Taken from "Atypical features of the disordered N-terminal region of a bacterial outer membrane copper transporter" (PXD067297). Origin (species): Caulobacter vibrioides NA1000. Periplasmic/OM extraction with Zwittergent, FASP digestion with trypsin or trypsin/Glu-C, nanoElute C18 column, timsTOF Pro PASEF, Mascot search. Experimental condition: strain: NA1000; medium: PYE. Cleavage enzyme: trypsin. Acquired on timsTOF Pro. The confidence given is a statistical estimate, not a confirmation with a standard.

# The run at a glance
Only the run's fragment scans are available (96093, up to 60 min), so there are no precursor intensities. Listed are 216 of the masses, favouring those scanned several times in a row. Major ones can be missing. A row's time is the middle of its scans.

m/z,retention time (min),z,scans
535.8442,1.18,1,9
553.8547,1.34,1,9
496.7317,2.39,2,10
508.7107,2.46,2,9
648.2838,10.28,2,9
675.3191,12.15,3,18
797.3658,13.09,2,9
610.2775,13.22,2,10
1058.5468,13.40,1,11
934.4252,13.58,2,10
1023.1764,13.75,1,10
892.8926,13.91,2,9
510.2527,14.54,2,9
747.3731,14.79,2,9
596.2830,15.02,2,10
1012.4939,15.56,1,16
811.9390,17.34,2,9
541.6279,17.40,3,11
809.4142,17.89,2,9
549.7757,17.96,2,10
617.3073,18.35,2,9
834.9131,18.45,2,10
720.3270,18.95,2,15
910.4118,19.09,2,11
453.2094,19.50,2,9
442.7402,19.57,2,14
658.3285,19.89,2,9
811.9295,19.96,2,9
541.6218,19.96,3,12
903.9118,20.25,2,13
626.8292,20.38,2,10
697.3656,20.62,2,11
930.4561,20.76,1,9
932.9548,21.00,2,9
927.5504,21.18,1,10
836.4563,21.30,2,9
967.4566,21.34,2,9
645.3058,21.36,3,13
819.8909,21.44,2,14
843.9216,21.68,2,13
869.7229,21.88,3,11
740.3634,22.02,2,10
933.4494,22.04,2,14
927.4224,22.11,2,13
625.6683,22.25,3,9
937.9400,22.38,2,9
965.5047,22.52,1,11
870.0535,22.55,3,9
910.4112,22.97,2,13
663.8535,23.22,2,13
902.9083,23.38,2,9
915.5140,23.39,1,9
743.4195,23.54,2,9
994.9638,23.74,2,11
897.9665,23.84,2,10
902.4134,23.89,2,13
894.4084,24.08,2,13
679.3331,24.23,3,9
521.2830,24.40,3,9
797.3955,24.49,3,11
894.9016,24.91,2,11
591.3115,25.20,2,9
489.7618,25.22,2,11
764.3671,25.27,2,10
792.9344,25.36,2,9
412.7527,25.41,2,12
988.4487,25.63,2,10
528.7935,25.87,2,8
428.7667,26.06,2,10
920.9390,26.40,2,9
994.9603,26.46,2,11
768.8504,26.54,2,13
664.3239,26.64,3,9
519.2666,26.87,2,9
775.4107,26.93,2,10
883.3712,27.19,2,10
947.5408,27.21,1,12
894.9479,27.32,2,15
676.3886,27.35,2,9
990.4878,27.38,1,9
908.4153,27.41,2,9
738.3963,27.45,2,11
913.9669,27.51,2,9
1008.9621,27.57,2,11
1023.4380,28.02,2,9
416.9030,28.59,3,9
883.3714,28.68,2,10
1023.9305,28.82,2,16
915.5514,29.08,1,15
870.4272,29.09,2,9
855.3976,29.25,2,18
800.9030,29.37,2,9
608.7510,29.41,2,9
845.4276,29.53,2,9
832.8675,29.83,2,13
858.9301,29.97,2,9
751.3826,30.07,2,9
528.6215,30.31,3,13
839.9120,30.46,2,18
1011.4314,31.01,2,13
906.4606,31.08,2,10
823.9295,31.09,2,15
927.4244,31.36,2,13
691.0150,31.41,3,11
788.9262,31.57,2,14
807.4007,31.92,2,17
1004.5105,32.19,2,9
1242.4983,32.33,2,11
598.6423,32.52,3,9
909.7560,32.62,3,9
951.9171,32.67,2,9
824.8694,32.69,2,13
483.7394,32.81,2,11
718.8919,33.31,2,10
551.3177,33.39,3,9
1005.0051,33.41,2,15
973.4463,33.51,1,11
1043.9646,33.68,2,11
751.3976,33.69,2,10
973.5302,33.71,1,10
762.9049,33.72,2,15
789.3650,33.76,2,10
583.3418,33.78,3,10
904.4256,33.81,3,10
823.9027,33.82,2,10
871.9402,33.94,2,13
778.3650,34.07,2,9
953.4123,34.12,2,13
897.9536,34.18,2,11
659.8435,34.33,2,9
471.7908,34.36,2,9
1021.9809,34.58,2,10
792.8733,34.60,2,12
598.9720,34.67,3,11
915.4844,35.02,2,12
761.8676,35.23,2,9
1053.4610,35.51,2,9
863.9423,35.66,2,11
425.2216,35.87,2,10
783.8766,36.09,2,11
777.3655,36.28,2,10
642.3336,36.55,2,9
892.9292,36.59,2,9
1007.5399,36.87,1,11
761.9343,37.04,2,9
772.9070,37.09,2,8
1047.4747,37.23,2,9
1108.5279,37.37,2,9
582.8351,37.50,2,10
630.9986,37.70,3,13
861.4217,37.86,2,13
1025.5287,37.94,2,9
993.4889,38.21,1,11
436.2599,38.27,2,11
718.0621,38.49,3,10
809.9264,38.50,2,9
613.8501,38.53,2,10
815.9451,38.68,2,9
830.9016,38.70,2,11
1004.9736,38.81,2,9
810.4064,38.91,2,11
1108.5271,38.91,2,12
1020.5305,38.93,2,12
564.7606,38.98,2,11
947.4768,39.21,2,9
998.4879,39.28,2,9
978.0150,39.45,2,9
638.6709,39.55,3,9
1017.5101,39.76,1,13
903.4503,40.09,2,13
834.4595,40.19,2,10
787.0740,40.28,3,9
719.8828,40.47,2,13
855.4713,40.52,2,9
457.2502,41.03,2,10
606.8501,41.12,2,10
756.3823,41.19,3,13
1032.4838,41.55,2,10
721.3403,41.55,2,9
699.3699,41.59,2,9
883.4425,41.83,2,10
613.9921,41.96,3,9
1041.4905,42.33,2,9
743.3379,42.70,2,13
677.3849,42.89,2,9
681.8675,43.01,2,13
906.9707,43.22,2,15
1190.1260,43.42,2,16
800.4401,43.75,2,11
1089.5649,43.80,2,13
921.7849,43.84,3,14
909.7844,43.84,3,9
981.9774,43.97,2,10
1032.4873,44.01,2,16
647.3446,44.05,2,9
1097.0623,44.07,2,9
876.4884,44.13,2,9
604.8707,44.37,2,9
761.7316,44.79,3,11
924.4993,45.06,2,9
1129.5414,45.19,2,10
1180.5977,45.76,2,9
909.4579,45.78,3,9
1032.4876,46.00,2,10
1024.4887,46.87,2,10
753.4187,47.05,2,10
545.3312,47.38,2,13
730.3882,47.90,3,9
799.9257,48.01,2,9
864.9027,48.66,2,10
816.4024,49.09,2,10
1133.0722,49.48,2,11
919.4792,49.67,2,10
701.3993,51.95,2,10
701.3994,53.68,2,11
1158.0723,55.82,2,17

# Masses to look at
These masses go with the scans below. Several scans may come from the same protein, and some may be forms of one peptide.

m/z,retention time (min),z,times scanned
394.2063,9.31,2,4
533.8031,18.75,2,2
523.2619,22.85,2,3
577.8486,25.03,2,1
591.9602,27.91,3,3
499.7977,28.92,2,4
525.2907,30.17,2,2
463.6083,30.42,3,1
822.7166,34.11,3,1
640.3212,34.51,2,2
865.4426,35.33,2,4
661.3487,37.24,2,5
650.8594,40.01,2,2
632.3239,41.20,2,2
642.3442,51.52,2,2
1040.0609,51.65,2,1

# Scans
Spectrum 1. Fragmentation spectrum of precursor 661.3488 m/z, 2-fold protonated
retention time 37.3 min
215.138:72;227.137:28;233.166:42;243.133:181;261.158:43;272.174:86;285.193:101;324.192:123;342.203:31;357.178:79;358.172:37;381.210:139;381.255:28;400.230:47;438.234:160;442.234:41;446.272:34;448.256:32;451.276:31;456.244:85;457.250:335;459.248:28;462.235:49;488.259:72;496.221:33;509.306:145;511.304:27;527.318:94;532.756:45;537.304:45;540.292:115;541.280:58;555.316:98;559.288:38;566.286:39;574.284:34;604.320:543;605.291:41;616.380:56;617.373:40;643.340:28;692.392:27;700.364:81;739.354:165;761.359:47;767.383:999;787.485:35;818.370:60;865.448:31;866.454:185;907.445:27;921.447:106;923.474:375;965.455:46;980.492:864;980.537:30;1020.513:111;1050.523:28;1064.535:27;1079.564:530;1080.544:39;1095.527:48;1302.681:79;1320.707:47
Sequence: ELVGGVYFGQPR
ID confidence: 0.99
Source protein: 3-isopropylmalate dehydrogenase (leuB, Q9ABN3)
Annotated peaks:
- y6+, 767.38
- y9+, 980.49
- y5+, 604.32
- y10+, 1079.56
- y8+, 923.47
- y4+, 457.25
- y7+, 866.45
- b2+, 243.13
- b5-H2O+, 438.23
- b4-H2O+, 381.21
- b3-H2O+, 324.19
- y10++, 540.29
- b6+, 555.32
- a6+, 527.32
- y2+, 272.17
- b5+, 456.24
- b7-H2O+, 700.36
- a2+, 215.14
- y8++, 462.24
- y3+, 400.23
- b6-H2O+, 537.30
- int(YFGQ), 496.22
- b8+, 865.45
- b3+, 342.20
- b10+, 1050.52

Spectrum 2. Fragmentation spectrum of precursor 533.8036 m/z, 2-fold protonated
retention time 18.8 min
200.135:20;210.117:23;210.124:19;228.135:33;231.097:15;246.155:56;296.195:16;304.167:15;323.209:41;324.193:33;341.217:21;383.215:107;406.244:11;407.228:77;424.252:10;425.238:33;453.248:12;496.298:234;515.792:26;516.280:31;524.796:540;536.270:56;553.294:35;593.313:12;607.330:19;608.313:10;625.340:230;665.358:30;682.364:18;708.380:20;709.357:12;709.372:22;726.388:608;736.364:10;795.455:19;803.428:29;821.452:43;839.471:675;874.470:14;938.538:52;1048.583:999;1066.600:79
Sequence: QVITELHAR
ID confidence: 0.99
Source protein: 3-isopropylmalate dehydrogenase (leuB, Q9ABN3)
Annotated peaks:
- y7+, 839.47
- y6+, 726.39
- p-H2O++, 524.80
- y4+, 496.30
- y5+, 625.34
- y3+, 383.22
- p+, 1066.60
- y2+, 246.16
- y8+, 938.54
- b7+, 821.45
- b3-H2O+, 323.21
- b5-H2O+, 553.29
- b3-NH3+, 324.19
- b2+, 228.14
- b4-NH3+, 425.24
- b3+, 341.22
- y6-H2O+, 708.38
- y5-H2O+, 607.33
- b2-H2O+, 210.12
- int(TE), 231.10
- y5-H2O++, 304.17
- b8-H2O+, 874.47
- y6-NH3+, 709.36
- b4-H2O+, 424.25
- y5-NH3+, 608.31

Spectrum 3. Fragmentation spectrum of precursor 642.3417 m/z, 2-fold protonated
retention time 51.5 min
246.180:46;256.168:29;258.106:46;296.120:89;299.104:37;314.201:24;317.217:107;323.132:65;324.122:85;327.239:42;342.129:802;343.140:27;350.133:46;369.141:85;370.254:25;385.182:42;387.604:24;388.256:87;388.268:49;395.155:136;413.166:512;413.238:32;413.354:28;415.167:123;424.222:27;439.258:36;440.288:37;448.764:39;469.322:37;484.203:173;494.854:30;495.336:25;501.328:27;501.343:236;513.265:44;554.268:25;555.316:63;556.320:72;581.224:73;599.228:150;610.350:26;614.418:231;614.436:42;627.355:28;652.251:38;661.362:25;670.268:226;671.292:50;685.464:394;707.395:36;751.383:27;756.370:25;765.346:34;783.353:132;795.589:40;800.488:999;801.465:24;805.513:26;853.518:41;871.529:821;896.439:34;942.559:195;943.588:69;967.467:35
Sequence: (pyro)-QTEAADALLAAVK
ID confidence: 0.99
Source protein: 3-isopropylmalate dehydrogenase (leuB, Q9ABN3)
Annotated peaks:
- y8+, 800.49
- y9+, 871.53
- b3+, 342.13
- b4+, 413.17
- y7+, 685.46
- y5+, 501.34
- y6+, 614.42
- b7+, 670.27
- y10+, 942.56
- b5+, 484.20
- b6+, 599.23
- b4-H2O+, 395.16
- b8+, 783.35
- y3+, 317.22
- y4+, 388.26
- b3-H2O+, 324.12
- b6-H2O+, 581.22
- int(AAD), 258.11
- y2+, 246.18
- y9-H2O+, 853.52
- b7-H2O+, 652.25
- b10+, 967.47
- b8-H2O+, 765.35
- b9+, 896.44
- int(DALL), 413.24

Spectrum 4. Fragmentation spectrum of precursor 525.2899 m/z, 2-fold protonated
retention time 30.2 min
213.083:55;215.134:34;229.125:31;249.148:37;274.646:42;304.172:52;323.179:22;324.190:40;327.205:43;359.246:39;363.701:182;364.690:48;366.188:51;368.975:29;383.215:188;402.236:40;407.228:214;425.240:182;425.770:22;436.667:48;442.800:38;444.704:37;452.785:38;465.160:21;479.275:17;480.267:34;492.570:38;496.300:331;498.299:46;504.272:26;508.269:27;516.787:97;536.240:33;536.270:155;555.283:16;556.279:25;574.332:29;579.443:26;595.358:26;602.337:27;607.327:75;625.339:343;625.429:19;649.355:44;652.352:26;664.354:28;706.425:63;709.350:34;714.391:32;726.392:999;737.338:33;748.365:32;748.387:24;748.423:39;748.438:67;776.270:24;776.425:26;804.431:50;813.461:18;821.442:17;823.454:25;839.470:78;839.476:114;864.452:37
Against scan 2, the neutral mass is about 17.03 Da lighter. Recurring here: scan 2's y3+, y4+, y5+, y6+ and y7+. Shifted by that mass: that scan's b3+ to 324.19, b7+ to 804.43.
Sequence: (pyro)-QVITELHAR
ID confidence: 0.99
Source protein: 3-isopropylmalate dehydrogenase (leuB, Q9ABN3)
Annotated peaks:
- y6+, 726.39
- y5+, 625.34
- y4+, 496.30
- b4-H2O+, 407.23
- y3+, 383.22
- y6++, 363.70
- b4+, 425.24
- b5-H2O+, 536.27
- y7+, 839.48
- p-NH3++, 516.79
- y5-H2O+, 607.33
- y5-H2O++, 304.17
- y3-NH3+, 366.19
- b7+, 804.43
- b6-H2O+, 649.36
- b3+, 324.19
- y6-NH3+, 709.35
- y4-NH3+, 479.28

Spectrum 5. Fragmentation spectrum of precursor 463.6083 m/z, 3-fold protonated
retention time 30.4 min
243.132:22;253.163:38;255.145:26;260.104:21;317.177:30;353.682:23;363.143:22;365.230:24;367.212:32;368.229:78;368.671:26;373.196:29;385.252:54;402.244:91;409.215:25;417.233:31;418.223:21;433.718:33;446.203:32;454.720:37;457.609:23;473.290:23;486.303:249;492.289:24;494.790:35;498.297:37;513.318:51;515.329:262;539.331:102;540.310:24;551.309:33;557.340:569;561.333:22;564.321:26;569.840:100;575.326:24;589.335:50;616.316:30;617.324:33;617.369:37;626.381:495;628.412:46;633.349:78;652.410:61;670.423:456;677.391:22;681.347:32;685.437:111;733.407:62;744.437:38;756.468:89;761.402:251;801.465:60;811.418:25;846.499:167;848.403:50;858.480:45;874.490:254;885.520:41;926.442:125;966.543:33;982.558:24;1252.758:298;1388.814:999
Sequence: HLRPEAGLLNLR
ID confidence: 0.99
Source protein: 3-isopropylmalate dehydrogenase (leuB, Q9ABN3)
Annotated peaks:
- p+, 1388.81
- y11++, 626.38
- y4+, 515.33
- b8+, 874.49
- b7+, 761.40
- b4-H2O+, 486.30
- a8+, 846.50
- y6+, 685.44
- y10++, 569.84
- y3+, 402.24
- y7+, 756.47
- b5+, 633.35
- a7+, 733.41
- y5+, 628.41
- y8+, 885.52
- y4-NH3+, 498.30
- y11-H2O++, 617.37
- b10++, 551.31
- b5++, 317.18
- b5-NH3+, 616.32
- y9+, 982.56
- p-H2O+++, 457.61
- y10-NH3++, 561.33

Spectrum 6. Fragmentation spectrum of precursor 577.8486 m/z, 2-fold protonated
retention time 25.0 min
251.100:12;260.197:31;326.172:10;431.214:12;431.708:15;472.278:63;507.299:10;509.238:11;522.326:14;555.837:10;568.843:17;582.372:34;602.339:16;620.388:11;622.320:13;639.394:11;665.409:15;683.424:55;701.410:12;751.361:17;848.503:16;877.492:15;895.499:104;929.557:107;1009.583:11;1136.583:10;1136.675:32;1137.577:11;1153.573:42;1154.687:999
Sequence: RVAAALTPDLK
ID confidence: 0.90
Source protein: 3-isopropylmalate dehydrogenase (leuB, Q9ABN3)
Annotated peaks:
- p+, 1154.69
- b9+, 895.50
- y4+, 472.28
- b7+, 683.42
- b6+, 582.37
- y2+, 260.20
- p-H2O++, 568.84
- b7-H2O+, 665.41
- b9-H2O+, 877.49

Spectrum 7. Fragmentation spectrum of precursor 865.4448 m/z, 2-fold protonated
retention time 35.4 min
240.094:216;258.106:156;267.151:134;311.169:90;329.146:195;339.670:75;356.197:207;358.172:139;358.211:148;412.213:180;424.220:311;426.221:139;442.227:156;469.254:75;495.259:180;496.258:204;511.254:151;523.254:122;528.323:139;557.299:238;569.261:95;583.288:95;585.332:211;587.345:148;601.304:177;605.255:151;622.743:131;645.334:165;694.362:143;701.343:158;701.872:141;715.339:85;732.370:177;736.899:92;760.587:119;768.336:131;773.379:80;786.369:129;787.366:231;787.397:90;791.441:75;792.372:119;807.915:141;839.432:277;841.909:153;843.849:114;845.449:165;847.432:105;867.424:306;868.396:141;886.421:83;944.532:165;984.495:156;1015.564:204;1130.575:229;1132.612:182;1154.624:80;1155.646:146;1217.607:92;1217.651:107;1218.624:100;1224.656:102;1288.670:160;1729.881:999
Sequence: EQALASDAVLM(ox)GAVGGPK
ID confidence: 0.50
Close rivals: EQAIASDAVLM(ox)GAVGGPK - 0.50
The sequence fits with Ile and with Leu.
Source protein: 3-isopropylmalate dehydrogenase (leuB, Q9ABN3)
Annotated peaks under the best match:
- p+, 1729.88
- b4-H2O+, 424.22
- b9-H2O+, 867.42
- y12+, 1130.58
- b2-H2O+, 240.09
- y7+, 585.33
- y11+, 1015.56
- b3+, 329.15
- b5-H2O+, 495.26
- y8+, 732.37
- y9+, 845.45
- y10+, 944.53
- y14+, 1288.67
- b2+, 258.11
- b4+, 442.23
- y4+, 358.21
- b9-NH3+, 868.40
- y6+, 528.32
- b8+, 786.37
- y14-CH4SO+, 1224.66
- y16++, 736.90
- y13+, 1217.61
- b7+, 715.34

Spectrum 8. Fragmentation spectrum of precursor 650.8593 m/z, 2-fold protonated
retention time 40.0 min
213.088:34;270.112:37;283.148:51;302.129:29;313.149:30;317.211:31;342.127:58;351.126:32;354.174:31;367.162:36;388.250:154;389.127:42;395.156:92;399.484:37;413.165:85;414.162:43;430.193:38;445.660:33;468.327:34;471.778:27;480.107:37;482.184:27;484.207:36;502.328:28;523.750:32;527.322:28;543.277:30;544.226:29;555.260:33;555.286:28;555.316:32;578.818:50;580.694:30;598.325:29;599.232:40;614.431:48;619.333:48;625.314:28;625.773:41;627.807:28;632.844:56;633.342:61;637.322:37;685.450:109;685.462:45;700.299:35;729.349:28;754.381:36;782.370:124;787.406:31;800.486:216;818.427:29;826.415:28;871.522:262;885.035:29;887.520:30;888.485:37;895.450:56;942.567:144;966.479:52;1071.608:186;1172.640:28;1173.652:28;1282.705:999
Relative to scan 3, the neutral mass is about 17.04 Da heavier. The peaks in common include that scan's y4+, y6+, y7+, y8+, y9+ and y10+. Shifted by that mass: scan 3's b4+ to 430.19.
Sequence: QTEAADALLAAVK
ID confidence: 0.99
Source protein: 3-isopropylmalate dehydrogenase (leuB, Q9ABN3)
Annotated peaks:
- y9+, 871.52
- y8+, 800.49
- y11+, 1071.61
- y4+, 388.25
- y10+, 942.57
- b8-H2O+, 782.37
- b4-NH3+, 413.17
- b3-NH3+, 342.13
- b9-H2O+, 895.45
- b10-H2O+, 966.48
- y6+, 614.43
- y7+, 685.46
- b6-NH3+, 599.23
- b4+, 430.19
- b5-NH3+, 484.21
- b2-NH3+, 213.09
- y12+, 1172.64
- y12+ M+1, 1173.65
- y10++, 471.78

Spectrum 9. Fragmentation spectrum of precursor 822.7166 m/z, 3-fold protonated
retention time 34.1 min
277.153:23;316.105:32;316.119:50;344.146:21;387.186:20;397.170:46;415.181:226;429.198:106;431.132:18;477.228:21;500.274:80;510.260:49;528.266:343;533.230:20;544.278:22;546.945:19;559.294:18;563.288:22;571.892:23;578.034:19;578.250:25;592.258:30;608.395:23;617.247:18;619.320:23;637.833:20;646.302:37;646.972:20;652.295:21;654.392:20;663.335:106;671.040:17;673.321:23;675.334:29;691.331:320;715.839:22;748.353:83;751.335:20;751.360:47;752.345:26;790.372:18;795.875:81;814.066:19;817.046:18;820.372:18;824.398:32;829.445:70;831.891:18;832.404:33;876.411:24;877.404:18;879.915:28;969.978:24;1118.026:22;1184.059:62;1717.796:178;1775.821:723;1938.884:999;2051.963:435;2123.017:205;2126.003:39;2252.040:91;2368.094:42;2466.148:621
Sequence: VDEALYGGASYDTHGTPLTDEVR
ID confidence: 0.90
Source protein: 3-isopropylmalate dehydrogenase (leuB, Q9ABN3)
Annotated peaks:
- y18+, 1938.88
- y17+, 1775.82
- p+, 2466.15
- y19+, 2051.96
- b5+, 528.27
- b6+, 691.33
- b4+, 415.18
- y20+, 2123.02
- int(DEAL), 429.20
- a6+, 663.34
- y21+, 2252.04
- b7+, 748.35
- y14++, 795.88
- a5+, 500.27
- y7+, 829.45
- b5-H2O+, 510.26
- b4-H2O+, 397.17
- b9+, 876.41
- b6-H2O+, 673.32
- int(LY), 277.15
- b3+, 344.15
- a4+, 387.19
- p-NH3+++, 817.05

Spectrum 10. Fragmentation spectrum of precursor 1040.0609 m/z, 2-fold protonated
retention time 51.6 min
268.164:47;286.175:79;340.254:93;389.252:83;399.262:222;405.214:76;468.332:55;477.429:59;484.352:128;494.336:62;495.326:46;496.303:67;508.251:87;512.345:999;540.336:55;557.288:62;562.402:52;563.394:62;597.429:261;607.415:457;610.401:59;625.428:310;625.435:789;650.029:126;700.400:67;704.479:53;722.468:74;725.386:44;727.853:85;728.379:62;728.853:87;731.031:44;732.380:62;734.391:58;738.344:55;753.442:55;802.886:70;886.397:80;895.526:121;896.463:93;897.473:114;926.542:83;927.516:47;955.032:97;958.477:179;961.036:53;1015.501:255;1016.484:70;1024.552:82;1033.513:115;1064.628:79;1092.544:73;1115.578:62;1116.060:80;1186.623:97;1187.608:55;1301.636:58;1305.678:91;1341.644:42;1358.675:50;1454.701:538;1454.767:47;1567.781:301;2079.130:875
Sequence: ATLLLLPGDGIGPEVC(cam)AQVR
ID confidence: 0.90
Source protein: 3-isopropylmalate dehydrogenase (leuB, Q9ABN3)
Annotated peaks:
- b5+, 512.35
- p+, 2079.13
- y14+, 1454.70
- b6-H2O+, 607.42
- b6+, 625.43
- y15+, 1567.78
- a6+, 597.43
- y9+, 1015.50
- b4+, 399.26
- y8+, 958.48
- y17++, 897.47
- y14++, 727.85
- b3+, 286.18
- b11+, 1064.63
- b7+, 722.47
- b5-H2O+, 494.34
- y6+, 732.38
- b7-H2O+, 704.48
- b3-H2O+, 268.16

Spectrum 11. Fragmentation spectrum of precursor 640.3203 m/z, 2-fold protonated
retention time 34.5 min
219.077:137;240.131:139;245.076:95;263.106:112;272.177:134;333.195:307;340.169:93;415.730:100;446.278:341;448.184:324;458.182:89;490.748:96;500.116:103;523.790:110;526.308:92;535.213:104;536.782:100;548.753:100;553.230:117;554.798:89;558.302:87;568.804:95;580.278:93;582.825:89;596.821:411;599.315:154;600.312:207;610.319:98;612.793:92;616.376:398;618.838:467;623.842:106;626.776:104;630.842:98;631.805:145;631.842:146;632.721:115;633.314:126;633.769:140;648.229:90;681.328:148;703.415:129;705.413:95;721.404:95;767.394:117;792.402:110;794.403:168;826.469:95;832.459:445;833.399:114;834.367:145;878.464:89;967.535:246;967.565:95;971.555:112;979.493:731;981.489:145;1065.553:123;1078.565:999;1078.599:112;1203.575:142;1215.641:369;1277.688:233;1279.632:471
Sequence: SNVM(ox)ESGLLWK
ID confidence: 0.99
Source protein: 3-isopropylmalate dehydrogenase (leuB, Q9ABN3)
Annotated peaks:
- y9+, 1078.57
- y8+, 979.49
- p+, 1279.63
- y7+, 832.46
- y5+, 616.38
- y3+, 446.28
- b4+, 448.18
- y2+, 333.20
- p-NH3++, 631.81
- b8+, 834.37
- y6+, 703.42

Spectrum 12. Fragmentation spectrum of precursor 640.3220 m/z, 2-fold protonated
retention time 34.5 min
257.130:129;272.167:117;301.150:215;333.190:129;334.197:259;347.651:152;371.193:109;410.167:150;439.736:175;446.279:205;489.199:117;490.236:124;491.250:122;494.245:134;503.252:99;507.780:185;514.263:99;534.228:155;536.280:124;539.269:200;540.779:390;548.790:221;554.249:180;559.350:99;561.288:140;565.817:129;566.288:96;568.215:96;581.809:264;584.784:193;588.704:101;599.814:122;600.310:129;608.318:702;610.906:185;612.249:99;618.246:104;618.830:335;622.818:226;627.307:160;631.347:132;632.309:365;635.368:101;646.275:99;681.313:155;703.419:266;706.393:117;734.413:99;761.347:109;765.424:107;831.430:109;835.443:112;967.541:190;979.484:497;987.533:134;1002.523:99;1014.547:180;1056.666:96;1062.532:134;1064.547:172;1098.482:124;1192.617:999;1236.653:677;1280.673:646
The same precursor as scan 11 and at about the same time. The peaks in common include that scan's y2+, y3+, y6+ and y8+.
Sequence: SNVM(ox)ESGLLWK
ID confidence: 0.99
Source protein: 3-isopropylmalate dehydrogenase (leuB, Q9ABN3)
Annotated peaks:
- y10+, 1192.62
- p-CH4SO++, 608.32
- y8+, 979.48
- y6+, 703.42
- b3+, 301.15
- y3+, 446.28
- y2+, 333.19
- y4+, 559.35

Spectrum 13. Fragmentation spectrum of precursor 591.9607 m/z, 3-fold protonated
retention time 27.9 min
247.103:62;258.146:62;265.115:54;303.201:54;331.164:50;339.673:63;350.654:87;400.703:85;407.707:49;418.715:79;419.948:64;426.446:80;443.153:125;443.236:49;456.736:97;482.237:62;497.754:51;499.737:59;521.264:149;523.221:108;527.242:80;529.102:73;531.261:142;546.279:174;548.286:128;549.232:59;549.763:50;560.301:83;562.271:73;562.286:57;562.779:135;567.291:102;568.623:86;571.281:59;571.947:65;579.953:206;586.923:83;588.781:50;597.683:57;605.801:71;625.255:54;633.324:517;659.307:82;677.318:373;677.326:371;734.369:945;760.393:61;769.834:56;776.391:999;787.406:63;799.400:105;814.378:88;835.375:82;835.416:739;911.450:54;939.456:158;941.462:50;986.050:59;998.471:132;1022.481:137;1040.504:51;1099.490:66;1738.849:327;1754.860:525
Sequence: KGFDTQVYTTSEIER
ID confidence: 0.90
Source protein: 3-isopropylmalate dehydrogenase (leuB, Q9ABN3)
Annotated peaks:
- b7+, 776.39
- y6+, 734.37
- y7+, 835.42
- y5+, 633.32
- b6+, 677.33
- b8+, 939.46
- b5-H2O+, 531.26
- b9-H2O+, 1022.48
- y8+, 998.47
- y14-H2O++, 814.38
- b6-H2O+, 659.31
- b10-H2O++, 562.27
- y8++, 499.74
- b10++, 571.28
- b9+, 1040.50

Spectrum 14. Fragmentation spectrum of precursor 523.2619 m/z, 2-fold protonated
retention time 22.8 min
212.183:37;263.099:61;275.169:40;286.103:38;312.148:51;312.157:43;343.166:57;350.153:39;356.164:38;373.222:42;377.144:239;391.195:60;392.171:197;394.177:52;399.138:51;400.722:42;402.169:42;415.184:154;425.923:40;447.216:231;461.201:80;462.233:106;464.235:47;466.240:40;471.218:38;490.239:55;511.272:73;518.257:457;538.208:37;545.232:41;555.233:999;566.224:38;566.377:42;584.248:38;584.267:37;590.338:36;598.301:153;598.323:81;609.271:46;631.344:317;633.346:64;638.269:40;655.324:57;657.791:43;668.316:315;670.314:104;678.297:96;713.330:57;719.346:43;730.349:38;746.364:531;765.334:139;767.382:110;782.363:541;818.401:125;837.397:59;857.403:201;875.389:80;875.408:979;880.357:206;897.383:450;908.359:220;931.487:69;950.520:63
Sequence: GIEDLADGQK
ID confidence: 0.99
Source protein: 3-isopropylmalate dehydrogenase (leuB, Q9ABN3)
Annotated peaks:
- y8+, 875.41
- y7+, 746.36
- y5+, 518.26
- y6+, 631.34
- y4+, 447.22
- y8-H2O+, 857.40
- b4+, 415.18
- y2+, 275.17

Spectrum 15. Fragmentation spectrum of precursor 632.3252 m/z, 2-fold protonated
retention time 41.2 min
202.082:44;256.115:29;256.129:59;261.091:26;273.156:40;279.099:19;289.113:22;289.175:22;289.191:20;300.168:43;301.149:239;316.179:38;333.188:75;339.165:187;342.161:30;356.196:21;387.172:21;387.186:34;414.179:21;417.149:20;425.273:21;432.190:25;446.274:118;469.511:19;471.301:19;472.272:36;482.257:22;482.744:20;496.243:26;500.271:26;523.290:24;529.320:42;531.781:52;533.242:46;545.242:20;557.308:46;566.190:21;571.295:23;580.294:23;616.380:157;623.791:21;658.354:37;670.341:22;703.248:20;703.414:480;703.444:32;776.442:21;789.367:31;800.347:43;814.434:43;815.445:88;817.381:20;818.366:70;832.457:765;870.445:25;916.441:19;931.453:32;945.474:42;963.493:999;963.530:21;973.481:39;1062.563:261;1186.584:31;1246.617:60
Compared with scan 11, this peptide measures about 15.99 Da lighter. The peaks in common include scan 11's y2+, y3+, y5+, y6+ and y7+. Moved by the same mass: that scan's b4+ to 432.19, b8+ to 818.37, y8+ to 963.49, y9+ to 1062.56.
Sequence: SNVMESGLLWK
ID confidence: 0.99
Source protein: 3-isopropylmalate dehydrogenase (leuB, Q9ABN3)
Annotated peaks:
- y8+, 963.49
- y7+, 832.46
- y6+, 703.41
- y9+, 1062.56
- b3+, 301.15
- y5+, 616.38
- y3+, 446.27
- y2+, 333.19
- b8+, 818.37
- y9++, 531.78
- b2+, 202.08
- y7-H2O+, 814.43
- int(LW), 300.17
- y8-H2O+, 945.47
- a3+, 273.16
- int(ESGL), 387.19
- b9+, 931.45
- int(ME), 261.09
- b4+, 432.19
- y10-NH3++, 580.29
- y8++, 482.26
- b4-H2O+, 414.18

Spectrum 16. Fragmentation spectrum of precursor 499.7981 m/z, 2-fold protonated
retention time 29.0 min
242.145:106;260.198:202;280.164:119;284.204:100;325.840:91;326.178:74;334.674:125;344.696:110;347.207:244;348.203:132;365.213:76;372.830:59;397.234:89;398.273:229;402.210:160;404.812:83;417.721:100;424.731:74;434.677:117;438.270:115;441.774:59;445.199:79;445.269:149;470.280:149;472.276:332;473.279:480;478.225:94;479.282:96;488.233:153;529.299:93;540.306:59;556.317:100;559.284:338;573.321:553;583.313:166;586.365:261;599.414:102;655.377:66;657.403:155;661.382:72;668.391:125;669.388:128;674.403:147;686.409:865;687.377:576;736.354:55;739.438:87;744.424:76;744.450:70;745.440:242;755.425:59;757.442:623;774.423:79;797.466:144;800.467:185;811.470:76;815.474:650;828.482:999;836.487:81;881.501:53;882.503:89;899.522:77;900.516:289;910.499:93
Sequence: VAAALTPDLK
ID confidence: 0.99
Source protein: 3-isopropylmalate dehydrogenase (leuB, Q9ABN3)
Annotated peaks:
- y8+, 828.48
- y6+, 686.41
- y7+, 757.44
- y5+, 573.32
- y4+, 472.28
- y2+, 260.20
- y6-NH3+, 669.39
- y6-H2O+, 668.39
- y9-NH3+, 882.50
- y7-H2O+, 739.44
- y9+, 899.52
- y8-NH3+, 811.47
- y9-H2O+, 881.50

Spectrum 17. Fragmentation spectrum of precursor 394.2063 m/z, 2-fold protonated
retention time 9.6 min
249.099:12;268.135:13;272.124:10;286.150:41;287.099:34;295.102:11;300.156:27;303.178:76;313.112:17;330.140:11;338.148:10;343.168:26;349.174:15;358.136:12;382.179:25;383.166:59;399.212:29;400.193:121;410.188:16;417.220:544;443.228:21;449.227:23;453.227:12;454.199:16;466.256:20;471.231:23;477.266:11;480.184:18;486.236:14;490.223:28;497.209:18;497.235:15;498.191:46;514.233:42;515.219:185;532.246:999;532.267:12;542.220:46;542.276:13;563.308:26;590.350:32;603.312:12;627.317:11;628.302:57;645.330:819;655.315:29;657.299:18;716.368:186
Sequence: AALDNGAR
ID confidence: 0.99
Source protein: 3-isopropylmalate dehydrogenase (leuB, Q9ABN3)
Annotated peaks:
- y5+, 532.25
- y6+, 645.33
- y4+, 417.22
- y7+, 716.37
- y5-NH3+, 515.22
- y4-NH3+, 400.19
- y3+, 303.18
- y6-NH3+, 628.30
- y5-H2O+, 514.23
- y3-NH3+, 286.15
- int(DNG), 287.10
- y4-H2O+, 399.21
- int(ALD), 300.16
- int(DNGA), 358.14
- y6-H2O+, 627.32

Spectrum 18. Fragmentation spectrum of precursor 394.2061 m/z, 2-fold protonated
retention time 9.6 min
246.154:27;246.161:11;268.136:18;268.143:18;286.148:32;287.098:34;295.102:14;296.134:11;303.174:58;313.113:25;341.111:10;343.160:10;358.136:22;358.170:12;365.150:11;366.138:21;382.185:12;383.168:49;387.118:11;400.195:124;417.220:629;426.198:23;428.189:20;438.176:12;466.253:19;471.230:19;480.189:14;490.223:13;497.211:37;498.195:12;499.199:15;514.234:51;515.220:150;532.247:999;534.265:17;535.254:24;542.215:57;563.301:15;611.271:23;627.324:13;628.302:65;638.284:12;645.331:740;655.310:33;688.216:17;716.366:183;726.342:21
Same precursor as scan 17 and at about the same time. Shared peaks include scan 17's y3+, y4+, y5+, y6+ and y7+.
Sequence: AALDNGAR
ID confidence: 0.99
Source protein: 3-isopropylmalate dehydrogenase (leuB, Q9ABN3)
Annotated peaks:
- y5+, 532.25
- y6+, 645.33
- y4+, 417.22
- y7+, 716.37
- y5-NH3+, 515.22
- y4-NH3+, 400.20
- y6-NH3+, 628.30
- y3+, 303.17
- y5-H2O+, 514.23
- int(DNG), 287.10
- y3-NH3+, 286.15
- y2+, 246.15
- int(DNGA), 358.14
- y6-H2O+, 627.32
- int(LDN), 343.16

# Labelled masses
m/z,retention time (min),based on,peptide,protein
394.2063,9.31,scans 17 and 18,AALDNGAR,leuB
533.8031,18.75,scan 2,QVITELHAR,leuB
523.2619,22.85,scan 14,GIEDLADGQK,leuB
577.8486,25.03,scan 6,RVAAALTPDLK,leuB
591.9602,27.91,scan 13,KGFDTQVYTTSEIER,leuB
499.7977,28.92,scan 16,VAAALTPDLK,leuB
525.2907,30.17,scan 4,(pyro)-QVITELHAR,leuB
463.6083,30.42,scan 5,HLRPEAGLLNLR,leuB
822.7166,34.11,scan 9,VDEALYGGASYDTHGTPLTDEVR,leuB
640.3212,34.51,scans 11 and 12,SNVM(ox)ESGLLWK,leuB
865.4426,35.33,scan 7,EQALASDAVLM(ox)GAVGGPK (I or L uncertain),leuB
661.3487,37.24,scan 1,ELVGGVYFGQPR,leuB
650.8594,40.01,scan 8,QTEAADALLAAVK,leuB
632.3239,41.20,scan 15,SNVMESGLLWK,leuB
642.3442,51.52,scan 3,(pyro)-QTEAADALLAAVK,leuB
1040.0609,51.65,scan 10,ATLLLLPGDGIGPEVC(cam)AQVR,leuB

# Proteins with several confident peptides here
- Scans 1, 2, 3, 4, 5, 6, 7, 8, 9, 10, 11, 12, 13, 14, 15, 16, 17 and 18: 13 peptides of 3-isopropylmalate dehydrogenase (leuB, Q9ABN3). These scans cover residues 2-73, 80-91, 130-166, 188-207 and 309-329 of its 350 residues.